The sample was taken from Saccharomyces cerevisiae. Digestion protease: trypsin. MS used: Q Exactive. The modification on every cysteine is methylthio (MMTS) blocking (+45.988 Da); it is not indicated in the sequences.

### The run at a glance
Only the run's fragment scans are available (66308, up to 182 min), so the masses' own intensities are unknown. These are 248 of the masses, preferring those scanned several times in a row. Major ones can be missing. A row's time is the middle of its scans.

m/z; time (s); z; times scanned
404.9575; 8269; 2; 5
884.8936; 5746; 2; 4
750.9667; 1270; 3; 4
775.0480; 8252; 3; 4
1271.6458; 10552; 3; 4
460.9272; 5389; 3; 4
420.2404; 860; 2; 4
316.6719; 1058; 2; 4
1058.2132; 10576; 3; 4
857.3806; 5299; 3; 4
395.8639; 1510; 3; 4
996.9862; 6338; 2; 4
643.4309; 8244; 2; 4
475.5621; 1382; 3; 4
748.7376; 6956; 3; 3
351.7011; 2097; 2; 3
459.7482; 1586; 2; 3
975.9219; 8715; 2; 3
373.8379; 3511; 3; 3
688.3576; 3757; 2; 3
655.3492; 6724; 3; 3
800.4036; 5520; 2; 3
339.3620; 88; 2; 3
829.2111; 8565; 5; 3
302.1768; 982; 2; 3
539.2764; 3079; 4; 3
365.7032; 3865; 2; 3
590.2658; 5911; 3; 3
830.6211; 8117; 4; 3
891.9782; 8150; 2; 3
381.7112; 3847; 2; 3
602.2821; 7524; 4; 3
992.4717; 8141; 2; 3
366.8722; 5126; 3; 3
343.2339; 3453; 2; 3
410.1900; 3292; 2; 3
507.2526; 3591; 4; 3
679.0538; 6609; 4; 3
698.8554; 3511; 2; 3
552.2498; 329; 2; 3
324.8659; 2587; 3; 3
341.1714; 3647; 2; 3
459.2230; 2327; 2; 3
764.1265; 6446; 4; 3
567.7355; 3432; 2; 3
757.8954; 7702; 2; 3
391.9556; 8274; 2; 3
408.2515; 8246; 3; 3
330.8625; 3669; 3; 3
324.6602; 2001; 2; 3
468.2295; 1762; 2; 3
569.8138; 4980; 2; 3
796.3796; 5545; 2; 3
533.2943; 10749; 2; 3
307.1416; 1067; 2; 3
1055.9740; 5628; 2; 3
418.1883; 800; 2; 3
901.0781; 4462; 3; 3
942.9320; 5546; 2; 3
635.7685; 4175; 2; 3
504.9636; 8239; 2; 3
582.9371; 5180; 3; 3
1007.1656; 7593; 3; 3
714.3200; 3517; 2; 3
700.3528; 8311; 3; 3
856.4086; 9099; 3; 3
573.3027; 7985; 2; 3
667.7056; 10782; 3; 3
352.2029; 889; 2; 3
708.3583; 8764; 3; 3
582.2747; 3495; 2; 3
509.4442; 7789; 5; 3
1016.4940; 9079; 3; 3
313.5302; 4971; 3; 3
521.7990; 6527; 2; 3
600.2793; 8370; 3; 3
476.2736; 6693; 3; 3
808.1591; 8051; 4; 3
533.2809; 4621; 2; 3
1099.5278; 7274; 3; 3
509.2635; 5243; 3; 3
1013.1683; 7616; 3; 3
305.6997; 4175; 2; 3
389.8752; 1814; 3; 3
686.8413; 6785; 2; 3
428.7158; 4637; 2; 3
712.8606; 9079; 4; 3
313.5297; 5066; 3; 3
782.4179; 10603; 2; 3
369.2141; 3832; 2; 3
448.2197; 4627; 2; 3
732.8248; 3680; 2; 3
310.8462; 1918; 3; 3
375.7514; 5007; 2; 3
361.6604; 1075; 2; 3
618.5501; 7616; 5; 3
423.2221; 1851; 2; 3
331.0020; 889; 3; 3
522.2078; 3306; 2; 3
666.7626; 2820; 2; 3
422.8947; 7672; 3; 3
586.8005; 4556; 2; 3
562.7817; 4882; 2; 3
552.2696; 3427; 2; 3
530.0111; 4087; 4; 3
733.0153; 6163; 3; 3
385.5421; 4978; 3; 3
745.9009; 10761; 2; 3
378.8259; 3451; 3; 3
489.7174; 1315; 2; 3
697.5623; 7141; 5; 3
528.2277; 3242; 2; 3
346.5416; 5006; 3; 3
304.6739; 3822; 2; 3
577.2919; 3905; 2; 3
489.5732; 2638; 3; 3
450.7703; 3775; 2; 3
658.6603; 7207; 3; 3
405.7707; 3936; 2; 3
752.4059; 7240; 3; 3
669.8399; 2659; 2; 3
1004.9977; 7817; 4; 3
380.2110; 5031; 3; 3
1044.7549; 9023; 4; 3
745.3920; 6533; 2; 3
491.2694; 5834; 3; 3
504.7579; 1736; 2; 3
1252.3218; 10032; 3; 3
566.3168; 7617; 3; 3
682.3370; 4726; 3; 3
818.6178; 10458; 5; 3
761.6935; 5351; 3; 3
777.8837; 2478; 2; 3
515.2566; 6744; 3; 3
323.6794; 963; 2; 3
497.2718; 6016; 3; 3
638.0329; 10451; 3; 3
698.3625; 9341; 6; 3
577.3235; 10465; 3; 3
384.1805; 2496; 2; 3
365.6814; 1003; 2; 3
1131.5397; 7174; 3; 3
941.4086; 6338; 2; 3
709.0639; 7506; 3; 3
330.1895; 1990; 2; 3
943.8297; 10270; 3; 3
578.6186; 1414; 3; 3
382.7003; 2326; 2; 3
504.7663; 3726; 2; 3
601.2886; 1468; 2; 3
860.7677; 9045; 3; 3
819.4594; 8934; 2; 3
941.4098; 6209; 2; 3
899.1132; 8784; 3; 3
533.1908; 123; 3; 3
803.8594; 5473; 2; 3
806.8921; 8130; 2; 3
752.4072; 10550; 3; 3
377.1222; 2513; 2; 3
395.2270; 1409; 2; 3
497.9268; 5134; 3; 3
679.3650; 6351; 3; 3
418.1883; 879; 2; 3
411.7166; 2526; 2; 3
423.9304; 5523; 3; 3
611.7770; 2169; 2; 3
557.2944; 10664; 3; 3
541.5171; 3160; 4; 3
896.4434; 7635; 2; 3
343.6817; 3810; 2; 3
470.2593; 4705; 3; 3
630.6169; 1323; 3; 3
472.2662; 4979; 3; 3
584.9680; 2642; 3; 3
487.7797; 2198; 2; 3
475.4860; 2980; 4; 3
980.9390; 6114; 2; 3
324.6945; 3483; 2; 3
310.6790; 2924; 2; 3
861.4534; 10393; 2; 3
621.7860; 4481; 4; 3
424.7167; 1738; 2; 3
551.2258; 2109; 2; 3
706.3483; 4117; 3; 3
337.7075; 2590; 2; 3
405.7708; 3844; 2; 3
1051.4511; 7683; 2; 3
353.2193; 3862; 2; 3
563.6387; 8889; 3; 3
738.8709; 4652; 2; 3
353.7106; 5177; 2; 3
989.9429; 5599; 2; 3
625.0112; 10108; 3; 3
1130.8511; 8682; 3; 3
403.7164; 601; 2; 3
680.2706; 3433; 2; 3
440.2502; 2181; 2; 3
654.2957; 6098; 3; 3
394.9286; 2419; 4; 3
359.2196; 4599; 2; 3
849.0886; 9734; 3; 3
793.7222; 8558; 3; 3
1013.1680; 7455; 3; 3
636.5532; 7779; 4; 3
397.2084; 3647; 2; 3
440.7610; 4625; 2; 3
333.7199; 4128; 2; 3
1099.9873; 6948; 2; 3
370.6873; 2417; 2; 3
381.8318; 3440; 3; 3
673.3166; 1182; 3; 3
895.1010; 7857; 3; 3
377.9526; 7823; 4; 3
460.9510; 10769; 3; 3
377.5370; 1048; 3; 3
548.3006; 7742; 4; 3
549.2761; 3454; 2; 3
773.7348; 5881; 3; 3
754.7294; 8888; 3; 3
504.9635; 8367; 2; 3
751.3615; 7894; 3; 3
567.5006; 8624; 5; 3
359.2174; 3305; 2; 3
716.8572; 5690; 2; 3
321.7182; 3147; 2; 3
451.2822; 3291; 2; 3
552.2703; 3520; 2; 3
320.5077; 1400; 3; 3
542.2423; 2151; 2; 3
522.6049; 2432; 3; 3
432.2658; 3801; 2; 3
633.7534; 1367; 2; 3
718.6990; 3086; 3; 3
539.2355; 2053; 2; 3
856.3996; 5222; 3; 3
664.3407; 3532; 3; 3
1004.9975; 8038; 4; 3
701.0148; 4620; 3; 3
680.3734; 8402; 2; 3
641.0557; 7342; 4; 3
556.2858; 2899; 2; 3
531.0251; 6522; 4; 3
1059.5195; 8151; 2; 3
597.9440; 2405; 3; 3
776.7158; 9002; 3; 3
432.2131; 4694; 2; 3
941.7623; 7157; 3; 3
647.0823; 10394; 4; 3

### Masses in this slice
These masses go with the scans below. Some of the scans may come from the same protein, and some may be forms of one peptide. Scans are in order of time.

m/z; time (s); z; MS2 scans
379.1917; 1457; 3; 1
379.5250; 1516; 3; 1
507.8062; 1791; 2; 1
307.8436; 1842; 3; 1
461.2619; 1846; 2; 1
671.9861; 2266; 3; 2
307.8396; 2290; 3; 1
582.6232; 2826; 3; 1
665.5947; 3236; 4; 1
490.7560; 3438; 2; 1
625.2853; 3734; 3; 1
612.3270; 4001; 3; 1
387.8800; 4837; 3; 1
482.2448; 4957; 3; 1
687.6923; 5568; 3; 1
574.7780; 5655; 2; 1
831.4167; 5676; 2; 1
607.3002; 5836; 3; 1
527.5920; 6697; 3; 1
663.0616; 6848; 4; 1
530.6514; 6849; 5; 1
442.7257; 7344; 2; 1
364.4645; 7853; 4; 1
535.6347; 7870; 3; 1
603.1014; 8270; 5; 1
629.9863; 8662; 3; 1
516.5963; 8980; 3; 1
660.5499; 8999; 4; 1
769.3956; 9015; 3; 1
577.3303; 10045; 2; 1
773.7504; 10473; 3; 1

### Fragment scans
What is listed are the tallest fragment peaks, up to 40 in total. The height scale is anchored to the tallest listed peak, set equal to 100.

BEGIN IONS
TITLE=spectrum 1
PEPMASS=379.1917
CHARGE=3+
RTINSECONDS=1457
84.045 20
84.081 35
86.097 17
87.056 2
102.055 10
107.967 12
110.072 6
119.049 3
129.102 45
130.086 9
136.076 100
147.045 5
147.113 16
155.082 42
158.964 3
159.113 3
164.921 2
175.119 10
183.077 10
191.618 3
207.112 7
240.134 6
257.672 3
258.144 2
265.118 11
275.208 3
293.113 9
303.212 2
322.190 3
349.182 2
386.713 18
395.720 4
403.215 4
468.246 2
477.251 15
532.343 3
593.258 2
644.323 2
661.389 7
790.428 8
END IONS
Explained peaks: 147.11 is y1+, 275.21 is y2+, 532.34 is y4+, 661.39 is y5+, 790.43 is y6+, 395.72 is y6++, 477.25 is y7++, 183.08 is b2+, 129.10 is y1-H2O+, 130.09 is y1-NH3+, 257.67 is y4-H2O++, 322.19 is y5-H2O++, 386.71 is y6-H2O++, 468.25 is y7-H2O++, 84.05 is a1+, 155.08 is a2+, 240.13 is int EK-H2O, 258.14 is int EK, 265.12 is int YE-CO, 293.11 is int YE, 84.08 is imm. K-NH3, 102.06 is imm. E, 136.08 is imm. Y
Sequence: (-17.03)-QAYEEEKKK [0.99]

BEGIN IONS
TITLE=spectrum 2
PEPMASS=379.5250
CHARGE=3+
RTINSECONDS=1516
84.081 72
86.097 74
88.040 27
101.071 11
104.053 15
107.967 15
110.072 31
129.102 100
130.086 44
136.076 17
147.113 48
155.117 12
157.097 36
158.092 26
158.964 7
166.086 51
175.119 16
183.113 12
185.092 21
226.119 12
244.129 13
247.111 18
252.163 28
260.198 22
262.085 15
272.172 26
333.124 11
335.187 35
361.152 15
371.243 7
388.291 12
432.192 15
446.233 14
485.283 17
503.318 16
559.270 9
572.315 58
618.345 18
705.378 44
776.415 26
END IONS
Explained peaks: 147.11 is y1+, 260.20 is y2+, 388.29 is y3+, 503.32 is y4+, 252.16 is y4++, 618.35 is y5+, 705.38 is y6+, 776.42 is y7+, 247.11 is b2+, 361.15 is b3+, 432.19 is b4+, 129.10 is y1-H2O+, 130.09 is y1-NH3+, 183.11 is b2-CH4SO+, 333.12 is int M(+15.99)NA, 84.08 is imm. K-NH3, 86.10 is imm. L/I, 88.04 is imm. D, 104.05 is imm. M
Sequence: VM(+15.99)NASDDKIK [0.99]

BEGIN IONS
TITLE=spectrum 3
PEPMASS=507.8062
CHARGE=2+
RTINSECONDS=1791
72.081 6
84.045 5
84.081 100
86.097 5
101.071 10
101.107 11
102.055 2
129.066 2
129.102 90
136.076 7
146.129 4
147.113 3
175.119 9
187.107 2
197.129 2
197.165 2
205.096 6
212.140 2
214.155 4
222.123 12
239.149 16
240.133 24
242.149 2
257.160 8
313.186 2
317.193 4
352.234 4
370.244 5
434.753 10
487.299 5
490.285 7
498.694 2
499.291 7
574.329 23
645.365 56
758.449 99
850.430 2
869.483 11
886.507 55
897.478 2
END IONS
Explained peaks: 175.12 is y1+, 317.19 is y3+, 886.51 is y9+, 869.48 is y9-NH3+, 434.75 is y9-H2O++, 101.11 is a1+, 499.29 is prec-NH3++, 72.08 is imm. V, 84.08 is imm. K-NH3, 86.10 is imm. L/I
Sequence: KNIAATVAAR [0.90]

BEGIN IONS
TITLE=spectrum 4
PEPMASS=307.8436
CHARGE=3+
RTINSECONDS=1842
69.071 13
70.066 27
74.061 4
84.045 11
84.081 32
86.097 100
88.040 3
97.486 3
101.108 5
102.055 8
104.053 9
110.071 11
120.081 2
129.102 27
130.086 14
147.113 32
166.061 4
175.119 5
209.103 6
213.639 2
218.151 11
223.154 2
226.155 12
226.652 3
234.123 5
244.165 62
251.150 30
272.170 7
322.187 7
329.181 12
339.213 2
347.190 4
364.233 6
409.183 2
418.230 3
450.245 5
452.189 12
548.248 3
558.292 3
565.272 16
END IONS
Explained peaks: 147.11 is y1+, 74.06 is y1++, 244.17 is y2+, 558.29 is y5+, 364.23 is b3+, 129.10 is y1-H2O+, 130.09 is y1-NH3+, 226.16 is y2-H2O+, 209.10 is int HA, 223.15 is int LH-CO, 251.15 is int LH, 322.19 is int LHA, 450.25 is int LHAQ, 452.19 is int HAQD, 70.07 is imm. P, 84.05 is imm. Q-NH3, 84.08 is imm. K-NH3, 86.10 is imm. L/I, 88.04 is imm. D, 101.11 is imm. K, 110.07 is imm. H
Sequence: ILHAQDPK [0.80]

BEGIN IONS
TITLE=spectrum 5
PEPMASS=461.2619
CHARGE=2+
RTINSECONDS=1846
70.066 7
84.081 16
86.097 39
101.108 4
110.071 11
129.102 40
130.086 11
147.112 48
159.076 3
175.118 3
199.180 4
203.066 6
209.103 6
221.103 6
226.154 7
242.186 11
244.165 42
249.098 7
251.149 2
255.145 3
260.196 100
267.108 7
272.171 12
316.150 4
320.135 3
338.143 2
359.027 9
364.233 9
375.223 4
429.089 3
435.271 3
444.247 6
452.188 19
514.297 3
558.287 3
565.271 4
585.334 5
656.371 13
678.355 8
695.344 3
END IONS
Explained peaks: 147.11 is y1+, 244.17 is y2+, 558.29 is y5+, 695.34 is y6+, 364.23 is b3+, 435.27 is b4+, 678.36 is b6+, 129.10 is y1-H2O+, 130.09 is y1-NH3+, 226.15 is y2-H2O+, 199.18 is a2+, 452.19 is int HAQD, 70.07 is imm. P, 84.08 is imm. K-NH3, 86.10 is imm. L/I, 101.11 is imm. K, 110.07 is imm. H
Sequence: ILHAQDPK [0.99]
Another precursor seems to contribute: EHAALEPR/2 at m/z 461.74, with 175.12 is y1+, 267.11 is b2+, 272.17 is y2+, 338.14 is b3+, 514.30 is y4+, 585.33 is y5+, 656.37 is y6+

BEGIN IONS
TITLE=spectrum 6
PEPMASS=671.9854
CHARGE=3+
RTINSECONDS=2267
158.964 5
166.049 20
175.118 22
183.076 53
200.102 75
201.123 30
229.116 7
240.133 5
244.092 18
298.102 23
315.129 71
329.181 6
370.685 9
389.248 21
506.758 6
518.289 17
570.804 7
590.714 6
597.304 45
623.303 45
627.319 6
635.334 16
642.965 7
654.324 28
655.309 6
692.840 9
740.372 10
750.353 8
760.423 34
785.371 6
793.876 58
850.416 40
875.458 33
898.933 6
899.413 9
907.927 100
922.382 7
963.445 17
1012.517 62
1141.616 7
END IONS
Explained peaks: 175.12 is y1+, 389.25 is y3+, 518.29 is y4+, 760.42 is y6+, 875.46 is y7+, 1012.52 is y8+, 506.76 is y8++, 570.80 is y9++, 635.33 is y10++, 692.84 is y11++, 750.35 is y12++, 793.88 is y13++, 850.42 is y14++, 907.93 is y15++, 200.10 is b2+, 315.13 is b3+, 785.37 is y13-NH3++, 898.93 is y15-H2O++, 899.41 is y15-NH3++, 963.45 is y16-NH3++, 183.08 is b2-NH3+, 298.10 is b3-NH3+, 201.12 is int LS, 229.12 is int DL, 244.09 is int QD
Sequence: AQDLSDDEKHDNKELTR [0.99]

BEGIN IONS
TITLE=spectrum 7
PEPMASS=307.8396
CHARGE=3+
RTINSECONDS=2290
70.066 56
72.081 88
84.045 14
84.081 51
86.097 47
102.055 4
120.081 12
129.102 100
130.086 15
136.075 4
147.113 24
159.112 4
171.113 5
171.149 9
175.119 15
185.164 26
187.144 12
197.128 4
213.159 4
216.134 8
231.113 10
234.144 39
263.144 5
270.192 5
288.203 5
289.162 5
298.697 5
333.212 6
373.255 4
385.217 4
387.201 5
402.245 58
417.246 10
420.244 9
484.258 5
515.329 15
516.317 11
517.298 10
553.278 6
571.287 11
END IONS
Explained peaks: 147.11 is y1+, 234.14 is y2+, 333.21 is y3+, 420.24 is y4+, 517.30 is y5+, 129.10 is y1-H2O+, 130.09 is y1-NH3+, 216.13 is y2-H2O+, 387.20 is b3-H2O+, 484.26 is b4-H2O+, 571.29 is b5-H2O+, 102.06 is a1+, 70.07 is imm. P, 72.08 is imm. V, 84.05 is imm. E-H2O, 84.08 is imm. K-NH3, 120.08 is imm. F
Sequence: EFKPSVSK [0.99]

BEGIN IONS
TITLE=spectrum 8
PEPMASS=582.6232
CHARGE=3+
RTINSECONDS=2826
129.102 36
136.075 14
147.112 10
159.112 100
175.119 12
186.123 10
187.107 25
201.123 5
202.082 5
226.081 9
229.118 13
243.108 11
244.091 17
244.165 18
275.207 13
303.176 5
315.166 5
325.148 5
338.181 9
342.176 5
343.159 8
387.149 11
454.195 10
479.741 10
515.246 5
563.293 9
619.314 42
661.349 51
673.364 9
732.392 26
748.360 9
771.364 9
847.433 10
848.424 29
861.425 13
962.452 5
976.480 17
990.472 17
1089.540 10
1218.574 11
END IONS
Explained peaks: 147.11 is y1+, 275.21 is y2+, 661.35 is y6+, 732.39 is y7+, 861.43 is y8+, 990.47 is y9+, 1089.54 is y10+, 1218.57 is y11+, 187.11 is b2+, 315.17 is b3+, 129.10 is y1-H2O+, 159.11 is a2+, 201.12 is int VE-CO, 229.12 is int VE, 243.11 is int QN, 325.15 is int NVE-H2O, 342.18 is int VQN, 343.16 is int NVE, 387.15 is int PSSD, 515.25 is int PSSDK
Sequence: SVQNVEVEEAPSSDKK [0.99]

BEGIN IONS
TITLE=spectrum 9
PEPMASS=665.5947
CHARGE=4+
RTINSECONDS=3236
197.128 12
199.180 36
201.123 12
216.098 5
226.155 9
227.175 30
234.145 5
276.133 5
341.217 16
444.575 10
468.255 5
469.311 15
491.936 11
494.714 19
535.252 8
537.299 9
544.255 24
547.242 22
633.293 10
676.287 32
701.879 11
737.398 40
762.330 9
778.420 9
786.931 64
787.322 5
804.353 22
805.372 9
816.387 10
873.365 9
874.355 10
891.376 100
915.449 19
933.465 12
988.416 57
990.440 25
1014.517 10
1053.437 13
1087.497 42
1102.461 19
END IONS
Explained peaks: 547.24 is y4+, 676.29 is y5+, 804.35 is y6+, 891.38 is y7+, 990.44 is y8+, 1087.50 is y9+, 544.26 is y9++, 444.58 is b11+++, 701.88 is b12++, 468.26 is b12+++, 737.40 is b13++, 491.94 is b13+++, 786.93 is b14++, 787.32 is y6-NH3+, 873.37 is y7-H2O+, 874.36 is y7-NH3+, 535.25 is y9-H2O++, 778.42 is b14-NH3++, 197.13 is int VP, 201.12 is int LS, 216.10 is int SQ
Sequence: RLSNLKEPQHQAAVPVSQEENER [0.90]

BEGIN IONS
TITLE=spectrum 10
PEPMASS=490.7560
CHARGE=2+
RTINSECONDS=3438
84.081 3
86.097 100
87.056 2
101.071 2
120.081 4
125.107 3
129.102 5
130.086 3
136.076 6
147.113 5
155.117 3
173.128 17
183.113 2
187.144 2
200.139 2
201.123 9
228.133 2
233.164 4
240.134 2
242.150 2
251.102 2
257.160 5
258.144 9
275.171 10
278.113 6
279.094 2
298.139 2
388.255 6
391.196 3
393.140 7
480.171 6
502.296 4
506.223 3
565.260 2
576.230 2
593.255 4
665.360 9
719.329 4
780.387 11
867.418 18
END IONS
Explained peaks: 147.11 is y1+, 275.17 is y2+, 388.26 is y3+, 593.26 is b5+, 129.10 is y1-H2O+, 130.09 is y1-NH3+, 257.16 is y2-H2O+, 258.14 is y2-NH3+, 298.14 is b3-NH3+, 576.23 is b5-NH3+, 87.06 is a1+, 565.26 is a5+, 173.13 is int SI-CO, 183.11 is int SI-H2O, 201.12 is int SI, 242.15 is int LQ, 84.08 is imm. K-NH3, 86.10 is imm. L/I, 101.07 is imm. Q, 136.08 is imm. Y
Sequence: NSIDYLQK [0.50] / NSIDYQLK [0.15]

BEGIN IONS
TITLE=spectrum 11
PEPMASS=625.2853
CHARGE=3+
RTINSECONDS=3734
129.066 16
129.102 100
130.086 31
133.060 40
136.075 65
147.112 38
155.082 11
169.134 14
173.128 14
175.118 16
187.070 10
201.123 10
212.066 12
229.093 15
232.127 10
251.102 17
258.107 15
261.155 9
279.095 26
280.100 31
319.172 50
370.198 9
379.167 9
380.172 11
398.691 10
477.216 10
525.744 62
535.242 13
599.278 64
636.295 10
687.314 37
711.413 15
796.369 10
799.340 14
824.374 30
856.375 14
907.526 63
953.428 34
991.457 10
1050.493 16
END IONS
Explained peaks: 175.12 is y1+, 319.17 is y3+, 535.24 is y5+, 636.30 is y6+, 856.38 is y8+, 953.43 is y9+, 477.22 is y9++, 1050.49 is y10+, 525.74 is y10++, 687.31 is b6+, 824.37 is b7+, 796.37 is a7+, 136.08 is imm. Y
Sequence: SGEYHLHPPGYTTN(+0.98)GSR [0.98]

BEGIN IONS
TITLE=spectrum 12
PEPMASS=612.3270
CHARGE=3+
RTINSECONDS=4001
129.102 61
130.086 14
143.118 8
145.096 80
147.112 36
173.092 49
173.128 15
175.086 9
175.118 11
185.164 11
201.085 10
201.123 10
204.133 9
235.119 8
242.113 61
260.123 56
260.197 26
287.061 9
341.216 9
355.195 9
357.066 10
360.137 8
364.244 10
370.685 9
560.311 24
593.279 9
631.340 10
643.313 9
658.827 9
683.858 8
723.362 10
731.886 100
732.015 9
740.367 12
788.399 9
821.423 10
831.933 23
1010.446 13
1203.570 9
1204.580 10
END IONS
Explained peaks: 147.11 is y1+, 260.20 is y2+, 731.89 is y12++, 831.93 is y14++, 173.09 is b2+, 260.12 is b3+, 788.40 is b14++, 129.10 is y1-H2O+, 130.09 is y1-NH3+, 723.36 is y12-NH3++, 242.11 is b3-H2O+, 355.20 is b4-H2O+, 145.10 is a2+, 173.13 is int SI-CO, 201.12 is int SI, 235.12 is int PH
Sequence: TASIPHERPEEQSILK [0.90]

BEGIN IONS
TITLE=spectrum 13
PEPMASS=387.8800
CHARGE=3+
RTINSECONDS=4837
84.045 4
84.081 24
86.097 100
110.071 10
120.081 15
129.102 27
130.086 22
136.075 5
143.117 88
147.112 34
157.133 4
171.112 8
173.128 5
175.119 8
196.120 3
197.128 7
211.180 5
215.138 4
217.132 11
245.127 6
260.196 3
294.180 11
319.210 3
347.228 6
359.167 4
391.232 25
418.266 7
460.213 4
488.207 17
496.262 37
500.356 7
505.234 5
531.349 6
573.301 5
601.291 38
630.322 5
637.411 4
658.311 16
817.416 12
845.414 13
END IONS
Explained peaks: 147.11 is y1+, 294.18 is y2+, 391.23 is y3+, 196.12 is y3++, 496.26 is y8++, 171.11 is b2+, 658.31 is b6+, 129.10 is y1-H2O+, 130.09 is y1-NH3+, 143.12 is a2+, 630.32 is a6+, 217.13 is int PF-CO, 245.13 is int PF, 359.17 is int SRD, 488.21 is int SRDE, 84.05 is imm. E-H2O, 84.08 is imm. K-NH3, 86.10 is imm. L/I, 120.08 is imm. F
Sequence: GISRDELPFK [0.99]

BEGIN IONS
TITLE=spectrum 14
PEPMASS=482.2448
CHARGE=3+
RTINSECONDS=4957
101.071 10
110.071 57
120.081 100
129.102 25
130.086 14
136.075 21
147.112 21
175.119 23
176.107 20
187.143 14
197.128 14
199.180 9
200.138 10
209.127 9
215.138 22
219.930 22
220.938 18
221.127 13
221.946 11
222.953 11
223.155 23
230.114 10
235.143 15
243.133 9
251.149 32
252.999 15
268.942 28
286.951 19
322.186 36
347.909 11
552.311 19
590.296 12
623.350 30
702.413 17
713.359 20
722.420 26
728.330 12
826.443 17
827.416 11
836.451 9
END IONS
Explained peaks: 147.11 is y1+, 728.33 is y5+, 827.42 is y6+, 129.10 is y1-H2O+, 130.09 is y1-NH3+, 590.30 is y9-NH3++, 836.45 is b7-H2O+, 221.13 is a2+, 101.07 is imm. Q, 110.07 is imm. H, 120.08 is imm. F
Sequence: FTQQIVHEWEK [0.90]

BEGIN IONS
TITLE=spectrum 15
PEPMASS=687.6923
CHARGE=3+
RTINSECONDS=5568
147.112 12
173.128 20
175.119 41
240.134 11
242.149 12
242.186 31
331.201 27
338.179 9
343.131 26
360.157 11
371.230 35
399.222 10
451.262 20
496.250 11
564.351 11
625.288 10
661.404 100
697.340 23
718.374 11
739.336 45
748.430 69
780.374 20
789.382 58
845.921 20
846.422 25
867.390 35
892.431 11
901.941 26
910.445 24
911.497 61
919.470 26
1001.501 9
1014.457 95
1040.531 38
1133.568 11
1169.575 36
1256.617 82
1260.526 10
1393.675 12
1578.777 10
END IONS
Explained peaks: 175.12 is y1+, 338.18 is y2+, 451.26 is y3+, 564.35 is y4+, 661.40 is y5+, 331.20 is y5++, 748.43 is y6+, 911.50 is y7+, 1040.53 is y8+, 1169.58 is y9+, 1256.62 is y10+, 1393.68 is y11+, 697.34 is y11++, 789.38 is y13++, 845.92 is y14++, 910.45 is y15++, 242.19 is b2+, 371.23 is b3+, 780.37 is y13-H2O++, 901.94 is y15-NH3++, 846.42 is y14++ M+1
Sequence: LKELPSHSEEYSPLLYR [0.99]

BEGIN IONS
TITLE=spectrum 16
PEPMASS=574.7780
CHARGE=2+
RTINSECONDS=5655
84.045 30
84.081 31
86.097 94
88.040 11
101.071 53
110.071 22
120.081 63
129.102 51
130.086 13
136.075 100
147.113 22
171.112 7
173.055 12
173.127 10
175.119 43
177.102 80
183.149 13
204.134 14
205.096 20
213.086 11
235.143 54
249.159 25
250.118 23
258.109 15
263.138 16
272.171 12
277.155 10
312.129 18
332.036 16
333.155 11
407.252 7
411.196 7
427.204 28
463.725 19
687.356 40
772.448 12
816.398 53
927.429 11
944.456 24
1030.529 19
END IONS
Explained peaks: 175.12 is y1+, 427.20 is y3+, 687.36 is y5+, 816.40 is y6+, 944.46 is y7+, 205.10 is b2+, 333.16 is b3+, 927.43 is y7-NH3+, 463.73 is y7-H2O++, 177.10 is a2+, 258.11 is int QE, 84.05 is imm. E-H2O, 86.10 is imm. L/I, 88.04 is imm. D, 101.07 is imm. Q, 110.07 is imm. H, 120.08 is imm. F
Sequence: GFQELFHDR [0.99]

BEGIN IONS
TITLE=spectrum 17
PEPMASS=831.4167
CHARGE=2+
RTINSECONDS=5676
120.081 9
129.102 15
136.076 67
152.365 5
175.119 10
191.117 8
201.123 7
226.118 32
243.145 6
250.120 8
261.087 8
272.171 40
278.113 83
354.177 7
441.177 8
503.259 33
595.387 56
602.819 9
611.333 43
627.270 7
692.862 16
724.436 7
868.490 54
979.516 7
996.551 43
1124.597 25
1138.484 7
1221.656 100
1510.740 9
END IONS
Explained peaks: 175.12 is y1+, 272.17 is y2+, 595.39 is y5+, 724.44 is y6+, 868.49 is y8+, 996.55 is y9+, 1124.60 is y10+, 1221.66 is y11+, 611.33 is y11++, 692.86 is y12++, 278.11 is b2+, 441.18 is b3+, 979.52 is y9-NH3+, 602.82 is y11-NH3++, 261.09 is b2-NH3+, 250.12 is a2+, 226.12 is int PQ, 354.18 is int PQQ, 627.27 is int PQQGSE, 136.08 is imm. Y
Sequence: YNYPQQGSEPLLPR [0.99]

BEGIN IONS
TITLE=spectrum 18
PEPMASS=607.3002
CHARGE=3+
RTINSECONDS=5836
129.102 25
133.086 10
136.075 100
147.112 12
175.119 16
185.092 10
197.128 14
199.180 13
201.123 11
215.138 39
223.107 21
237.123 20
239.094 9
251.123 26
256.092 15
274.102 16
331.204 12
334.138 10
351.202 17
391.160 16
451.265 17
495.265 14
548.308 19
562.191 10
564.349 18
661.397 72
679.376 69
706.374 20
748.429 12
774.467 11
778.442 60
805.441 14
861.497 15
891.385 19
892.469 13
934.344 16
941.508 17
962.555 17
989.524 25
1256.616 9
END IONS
Against scan 15, this peptide measures about 241.18 Da lighter. The peaks in common include scan 15's y1+, y3+, y4+, y5+, y5++, y6+ and y10+.
Explained peaks: 175.12 is y1+, 451.27 is y3+, 564.35 is y4+, 661.40 is y5+, 331.20 is y5++, 748.43 is y6+, 1256.62 is y10+, 891.39 is b8-H2O+, 215.14 is a2+, 136.08 is imm. Y
Sequence: ELPSHSEEYSPLLYR [0.90]

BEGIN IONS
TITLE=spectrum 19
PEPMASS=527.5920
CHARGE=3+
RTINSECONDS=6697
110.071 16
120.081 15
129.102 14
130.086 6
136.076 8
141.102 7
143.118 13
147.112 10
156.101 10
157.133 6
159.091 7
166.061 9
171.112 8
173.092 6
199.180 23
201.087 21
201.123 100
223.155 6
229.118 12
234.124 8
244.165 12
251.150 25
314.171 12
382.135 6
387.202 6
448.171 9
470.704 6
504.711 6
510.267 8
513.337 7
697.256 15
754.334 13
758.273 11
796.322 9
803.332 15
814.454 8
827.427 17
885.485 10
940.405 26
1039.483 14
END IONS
Explained peaks: 147.11 is y1+, 244.17 is y2+, 510.27 is y4+, 754.33 is y6+, 940.41 is y7+, 1039.48 is y8+, 229.12 is b2+, 827.43 is b7+, 129.10 is y1-H2O+, 130.09 is y1-NH3+, 201.12 is a2+, 173.09 is int EA-CO, 201.09 is int EA, 314.17 is int IEA, 382.14 is int EDH, 110.07 is imm. H, 159.09 is imm. W
Sequence: DIEAIVWEDHEPK [0.99]

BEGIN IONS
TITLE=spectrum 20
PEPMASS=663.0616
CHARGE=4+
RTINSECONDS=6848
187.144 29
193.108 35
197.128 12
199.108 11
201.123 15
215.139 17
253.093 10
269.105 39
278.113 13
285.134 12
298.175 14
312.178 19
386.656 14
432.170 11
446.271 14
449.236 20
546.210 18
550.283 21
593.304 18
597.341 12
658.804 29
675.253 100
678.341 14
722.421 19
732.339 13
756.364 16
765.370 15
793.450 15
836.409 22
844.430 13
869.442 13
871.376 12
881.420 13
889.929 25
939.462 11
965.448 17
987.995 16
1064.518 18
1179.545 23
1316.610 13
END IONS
Explained peaks: 312.18 is y2+, 449.24 is y3+, 550.28 is y4+, 678.34 is y5+, 765.37 is y6+, 836.41 is y7+, 965.45 is y8+, 1064.52 is y9+, 1179.55 is y10+, 1316.61 is y11+, 658.80 is y11++, 732.34 is y12++, 889.93 is y15++, 939.46 is y16++, 988.00 is y17++, 269.11 is b2+, 432.17 is b3+, 546.21 is b4+, 675.25 is b5+, 386.66 is b6++, 871.38 is b7+, 881.42 is y15-NH3++, 187.14 is int TL-CO, 197.13 is int PV, 201.12 is int VT, 215.14 is int TL, 253.09 is int HD, 278.11 is int YN, 285.13 is int FH, 298.18 is int PVT
Sequence: HMYNEPVTTLFHDVEASQTHHR [0.99]

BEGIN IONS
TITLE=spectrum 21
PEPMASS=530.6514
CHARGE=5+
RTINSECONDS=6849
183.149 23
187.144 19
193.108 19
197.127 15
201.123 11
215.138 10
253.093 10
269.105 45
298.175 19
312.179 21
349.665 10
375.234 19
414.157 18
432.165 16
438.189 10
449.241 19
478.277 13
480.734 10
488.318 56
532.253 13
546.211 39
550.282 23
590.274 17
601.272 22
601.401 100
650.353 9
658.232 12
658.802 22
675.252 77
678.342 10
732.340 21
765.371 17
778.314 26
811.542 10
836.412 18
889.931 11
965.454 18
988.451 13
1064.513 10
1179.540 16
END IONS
Same neutral mass as scan 20, in a different charge state and at about the same time. The peaks in common include that scan's y6+, y7+, y8+, y9+, y10+, y11++, y12++ and y15++.
Explained peaks: 312.18 is y2+, 449.24 is y3+, 550.28 is y4+, 678.34 is y5+, 765.37 is y6+, 836.41 is y7+, 965.45 is y8+, 1064.51 is y9+, 1179.54 is y10+, 590.27 is y10++, 658.80 is y11++, 732.34 is y12++, 889.93 is y15++, 269.11 is b2+, 432.17 is b3+, 546.21 is b4+, 675.25 is b5+, 414.16 is b3-H2O+, 658.23 is b5-NH3+, 187.14 is int TL-CO, 197.13 is int PV, 201.12 is int VT, 215.14 is int TL, 253.09 is int HD, 298.18 is int PVT
Sequence: HMYNEPVTTLFHDVEASQTHHR [0.99]

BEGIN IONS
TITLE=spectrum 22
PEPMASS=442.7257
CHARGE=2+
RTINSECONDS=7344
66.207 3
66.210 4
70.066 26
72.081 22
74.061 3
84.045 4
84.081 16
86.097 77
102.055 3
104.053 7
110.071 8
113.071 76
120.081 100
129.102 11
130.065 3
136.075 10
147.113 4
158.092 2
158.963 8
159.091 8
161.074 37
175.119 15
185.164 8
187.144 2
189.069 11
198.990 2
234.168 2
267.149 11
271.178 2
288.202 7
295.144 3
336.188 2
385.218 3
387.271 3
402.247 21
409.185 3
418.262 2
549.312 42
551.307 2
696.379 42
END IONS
Explained peaks: 175.12 is y1+, 288.20 is y2+, 402.25 is y3+, 549.31 is y4+, 696.38 is y5+, 189.07 is b2+, 158.09 is y1-NH3+, 271.18 is y2-NH3+, 385.22 is y3-NH3+, 161.07 is a2+, 267.15 is int FF-CO, 295.14 is int FF, 409.19 is int FFN, 86.10 is imm. L/I, 104.05 is imm. M, 120.08 is imm. F
Sequence: GMFFNLR [0.99]

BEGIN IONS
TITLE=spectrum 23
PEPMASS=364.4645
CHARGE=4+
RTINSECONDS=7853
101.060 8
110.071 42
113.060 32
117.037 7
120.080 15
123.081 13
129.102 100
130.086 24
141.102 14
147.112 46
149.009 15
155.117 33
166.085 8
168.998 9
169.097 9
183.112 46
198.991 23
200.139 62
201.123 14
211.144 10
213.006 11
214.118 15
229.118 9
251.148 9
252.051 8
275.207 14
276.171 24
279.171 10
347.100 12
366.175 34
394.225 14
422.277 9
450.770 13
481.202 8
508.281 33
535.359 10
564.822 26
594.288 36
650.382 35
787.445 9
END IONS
Explained peaks: 147.11 is y1+, 275.21 is y2+, 422.28 is y3+, 535.36 is y4+, 650.38 is y5+, 787.45 is y6+, 394.23 is y6++, 450.77 is y7++, 508.28 is y8++, 564.82 is y9++, 214.12 is b2+, 129.10 is y1-H2O+, 130.09 is y1-NH3+, 366.18 is int DLH, 481.20 is int DLHD, 110.07 is imm. H, 120.08 is imm. F
Sequence: VNIIDLHDIFKK [0.99]

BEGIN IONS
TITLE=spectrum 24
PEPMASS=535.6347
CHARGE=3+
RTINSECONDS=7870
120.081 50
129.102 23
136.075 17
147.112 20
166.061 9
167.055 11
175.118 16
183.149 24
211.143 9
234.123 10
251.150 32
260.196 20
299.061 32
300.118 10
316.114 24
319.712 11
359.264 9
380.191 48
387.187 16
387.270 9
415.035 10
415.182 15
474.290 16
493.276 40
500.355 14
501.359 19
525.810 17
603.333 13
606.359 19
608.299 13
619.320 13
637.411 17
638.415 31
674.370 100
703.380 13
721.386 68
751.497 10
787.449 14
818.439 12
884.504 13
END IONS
Explained peaks: 147.11 is y1+, 260.20 is y2+, 359.26 is y3+, 474.29 is y4+, 603.33 is y5+, 674.37 is y6+, 787.45 is y7+, 884.50 is y8+, 251.15 is b2+, 380.19 is b3+, 493.28 is b4+, 606.36 is b5+, 721.39 is b6+, 818.44 is b7+, 129.10 is y1-H2O+, 703.38 is b6-H2O+, 183.15 is int PI-CO, 211.14 is int PI, 316.11 is int AED, 415.18 is int AEDV
Sequence: IHELIDPIAEDVLK [0.99]

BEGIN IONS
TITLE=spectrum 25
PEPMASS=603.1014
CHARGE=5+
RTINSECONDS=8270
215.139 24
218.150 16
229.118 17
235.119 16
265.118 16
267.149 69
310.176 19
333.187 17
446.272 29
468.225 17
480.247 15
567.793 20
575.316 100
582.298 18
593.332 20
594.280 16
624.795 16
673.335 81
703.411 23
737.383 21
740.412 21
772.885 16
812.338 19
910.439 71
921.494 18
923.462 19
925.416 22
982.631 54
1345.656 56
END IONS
Explained peaks: 333.19 is y3+, 446.27 is y4+, 575.32 is y5+, 703.41 is y6+, 624.80 is y11++, 1345.66 is y12+, 673.34 is y12++
Sequence: VGGLPHYTIWHIYEPSDDDLKEIASR [0.60]

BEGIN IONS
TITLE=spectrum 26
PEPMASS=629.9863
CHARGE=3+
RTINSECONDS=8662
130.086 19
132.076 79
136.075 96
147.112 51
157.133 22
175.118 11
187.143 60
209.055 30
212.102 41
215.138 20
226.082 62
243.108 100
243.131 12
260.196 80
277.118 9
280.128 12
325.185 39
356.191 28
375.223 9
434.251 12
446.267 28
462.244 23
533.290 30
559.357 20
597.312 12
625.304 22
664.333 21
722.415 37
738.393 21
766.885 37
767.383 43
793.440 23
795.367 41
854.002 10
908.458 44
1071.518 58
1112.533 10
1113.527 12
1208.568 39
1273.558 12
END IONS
Explained peaks: 147.11 is y1+, 260.20 is y2+, 375.22 is y3+, 533.29 is y5+, 664.33 is y6+, 795.37 is y7+, 908.46 is y8+, 1071.52 is y9+, 1208.57 is y10+, 766.89 is y13++, 243.11 is b2+, 356.19 is b3+, 130.09 is y1-NH3+, 226.08 is b2-NH3+, 212.10 is int PN, 325.19 is int LPN, 462.24 is int PNLH, 625.30 is int PNLHY, 738.39 is int PNLHYL, 136.08 is imm. Y, 767.38 is y13++ M+1
Sequence: NQLPNLHYLMMSADLK [0.99]

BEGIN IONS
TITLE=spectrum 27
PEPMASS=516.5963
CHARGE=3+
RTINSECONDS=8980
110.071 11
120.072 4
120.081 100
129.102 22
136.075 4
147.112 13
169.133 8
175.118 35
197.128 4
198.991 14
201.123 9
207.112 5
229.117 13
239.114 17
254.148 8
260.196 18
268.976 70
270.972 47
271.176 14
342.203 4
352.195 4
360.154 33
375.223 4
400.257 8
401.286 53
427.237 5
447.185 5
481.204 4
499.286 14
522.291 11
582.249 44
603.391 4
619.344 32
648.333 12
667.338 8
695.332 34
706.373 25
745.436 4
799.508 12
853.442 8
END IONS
Explained peaks: 147.11 is y1+, 260.20 is y2+, 375.22 is y3+, 522.29 is y4+, 619.34 is y5+, 706.37 is y6+, 853.44 is y7+, 239.11 is b2+, 352.20 is b3+, 582.25 is b5+, 695.33 is b6+, 129.10 is y1-H2O+, 667.34 is a6+, 201.12 is int LD-CO, 229.12 is int LD, 360.15 is int PFD, 447.19 is int SPFD, 481.20 is int HLDD, 110.07 is imm. H, 120.08 is imm. F
Sequence: THLDDIFSPFDLK [0.99]

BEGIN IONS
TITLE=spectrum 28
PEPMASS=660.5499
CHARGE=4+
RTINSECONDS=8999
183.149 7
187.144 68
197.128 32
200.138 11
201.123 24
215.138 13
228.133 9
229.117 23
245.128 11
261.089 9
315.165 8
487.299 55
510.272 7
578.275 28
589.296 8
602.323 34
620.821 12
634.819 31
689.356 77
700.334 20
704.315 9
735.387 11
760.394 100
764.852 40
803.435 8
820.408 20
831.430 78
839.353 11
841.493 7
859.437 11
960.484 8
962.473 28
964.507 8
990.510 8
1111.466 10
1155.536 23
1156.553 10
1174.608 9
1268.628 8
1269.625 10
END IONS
Explained peaks: 487.30 is y4+, 602.32 is y5+, 689.36 is y6+, 760.39 is y7+, 831.43 is y8+, 962.47 is y9+, 1111.47 is y10+, 200.14 is b2+, 315.17 is b3+, 1155.54 is b11+, 578.28 is b11++, 1268.63 is b12+, 634.82 is b12++, 700.33 is b13++, 764.85 is b14++, 839.35 is b15++, 201.12 is int IS, 229.12 is int DI, 261.09 is int ME, 1269.63 is b12+ M+1
Sequence: AKDPHAYISGDIMECMAASDNVVR [0.99]

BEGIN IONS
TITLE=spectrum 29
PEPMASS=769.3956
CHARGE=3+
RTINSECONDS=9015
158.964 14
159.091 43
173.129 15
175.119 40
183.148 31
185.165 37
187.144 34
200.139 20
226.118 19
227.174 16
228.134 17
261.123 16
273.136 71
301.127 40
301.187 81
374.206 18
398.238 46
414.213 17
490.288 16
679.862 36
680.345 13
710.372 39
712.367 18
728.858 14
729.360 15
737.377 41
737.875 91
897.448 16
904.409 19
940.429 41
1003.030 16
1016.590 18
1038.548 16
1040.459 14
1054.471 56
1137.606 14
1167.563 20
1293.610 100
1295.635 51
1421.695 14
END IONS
Explained peaks: 175.12 is y1+, 1293.61 is y9+, 1421.70 is y10+, 1003.03 is y16++, 301.13 is b2+, 414.21 is b3+, 273.14 is a2+, 159.09 is imm. W
Sequence: NWLTANALKPYHSWVYWR picked at isotope +1 [0.70]

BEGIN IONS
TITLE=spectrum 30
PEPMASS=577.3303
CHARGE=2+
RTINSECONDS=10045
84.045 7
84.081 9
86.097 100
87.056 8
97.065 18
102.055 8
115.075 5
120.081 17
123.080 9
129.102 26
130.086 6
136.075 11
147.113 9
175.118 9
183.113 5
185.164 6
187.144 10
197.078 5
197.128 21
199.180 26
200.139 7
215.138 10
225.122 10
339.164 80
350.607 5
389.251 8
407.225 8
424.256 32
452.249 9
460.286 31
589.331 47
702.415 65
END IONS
Explained peaks: 175.12 is y1+, 389.25 is y3+, 460.29 is y4+, 589.33 is y5+, 702.42 is y6+, 225.12 is b2+, 339.16 is b3+, 452.25 is b4+, 84.05 is a1+, 197.13 is a2+, 424.26 is a4+, 187.14 is int LT-CO, 215.14 is int LT, 86.10 is imm. L/I, 87.06 is imm. N, 102.06 is imm. E
Sequence: (-17.03)-QLNILEALTR [0.99]

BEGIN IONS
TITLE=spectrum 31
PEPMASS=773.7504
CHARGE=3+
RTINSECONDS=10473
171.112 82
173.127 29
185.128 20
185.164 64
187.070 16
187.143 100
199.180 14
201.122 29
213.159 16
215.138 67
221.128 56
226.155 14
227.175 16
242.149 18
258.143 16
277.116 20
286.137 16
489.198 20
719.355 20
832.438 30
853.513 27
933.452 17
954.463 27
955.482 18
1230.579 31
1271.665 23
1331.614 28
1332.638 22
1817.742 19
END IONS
Explained peaks: no assignments
Sequence: not identified

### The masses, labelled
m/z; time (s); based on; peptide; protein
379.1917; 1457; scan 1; (-17.03)-QAYEEEKKK; VTC2
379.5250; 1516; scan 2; VM(+15.99)NASDDKIK; PMI40
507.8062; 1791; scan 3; KNIAATVAAR; HSL1
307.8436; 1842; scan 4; ILHAQDPK (uncertain); PMI40, if the peptide is right
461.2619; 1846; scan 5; ILHAQDPK; PMI40
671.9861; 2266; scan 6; AQDLSDDEKHDNKELTR; KRE33
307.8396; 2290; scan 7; EFKPSVSK; PSD1
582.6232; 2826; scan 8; SVQNVEVEEAPSSDKK; HSL1
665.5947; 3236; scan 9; RLSNLKEPQHQAAVPVSQEENER; VTC2
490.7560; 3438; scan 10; NSIDYLQK (only a guess); -
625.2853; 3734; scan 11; SGEYHLHPPGYTTN(+0.98)GSR; MSC3
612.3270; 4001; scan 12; TASIPHERPEEQSILK; BUL2
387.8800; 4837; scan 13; GISRDELPFK; CAN1
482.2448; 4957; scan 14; FTQQIVHEWEK; BUL2
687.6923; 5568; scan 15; LKELPSHSEEYSPLLYR; VTC2
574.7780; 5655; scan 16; GFQELFHDR; RAM2
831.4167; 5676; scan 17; YNYPQQGSEPLLPR; MTR10
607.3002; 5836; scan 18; ELPSHSEEYSPLLYR; VTC2
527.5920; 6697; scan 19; DIEAIVWEDHEPK; CAN1
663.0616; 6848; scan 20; HMYNEPVTTLFHDVEASQTHHR; CAN1
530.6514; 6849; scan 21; HMYNEPVTTLFHDVEASQTHHR; CAN1
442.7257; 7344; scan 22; GMFFNLR; VAN1
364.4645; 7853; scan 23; VNIIDLHDIFKK; BUL2
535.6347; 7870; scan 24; IHELIDPIAEDVLK; MTR10
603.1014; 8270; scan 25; VGGLPHYTIWHIYEPSDDDLKEIASR (uncertain); VAN1, if the peptide is right
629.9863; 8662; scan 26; NQLPNLHYLMMSADLK; KRE33
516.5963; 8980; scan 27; THLDDIFSPFDLK; KRE33
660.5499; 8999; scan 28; AKDPHAYISGDIMECMAASDNVVR; PMI40
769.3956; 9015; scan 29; NWLTANALKPYHSWVYWR picked at isotope +1 (uncertain); VAN1, if the peptide is right
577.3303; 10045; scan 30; (-17.03)-QLNILEALTR; PEX6
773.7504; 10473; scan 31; no label; -

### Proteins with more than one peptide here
- Scans 1, 9, 15 and 18: 4 peptides of Vacuolar transporter chaperone complex subunit 2 (VTC2, P43585). These scans cover residues 150-166, 557-565 and 581-603 of its 828 residues.
- Scans 2, 5 and 28: 3 peptides of Mannose-6-phosphate isomerase (PMI40, P29952). These scans cover residues 119-126, 207-216 and 277-300 of its 429 residues. Scan 4 may belong here too.
- Scans 3 and 8: 2 peptides of Probable serine/threonine-protein kinase HSL1 (HSL1, P34244). These scans cover residues 654-663 and 1381-1396 of its 1518 residues.
- Scans 6, 26 and 27: 3 peptides of RNA cytidine acetyltransferase (KRE33, P53914). These scans cover residues 35-50 and 811-840 of its 1056 residues.
- Scans 12, 14 and 23: 3 peptides of Ubiquitin ligase-binding protein BUL2 (BUL2, Q03758). These scans cover residues 244-259, 788-799 and 845-855 of its 920 residues.
- Scans 13, 19, 20 and 21: 3 peptides of Arginine permease CAN1 (CAN1, P04817). These scans cover residues 14-35, 482-491 and 567-579 of its 590 residues.
- Scans 17 and 24: 2 peptides of mRNA transport regulator MTR10 (MTR10, Q99189). These scans cover residues 167-180 and 643-656 of its 972 residues.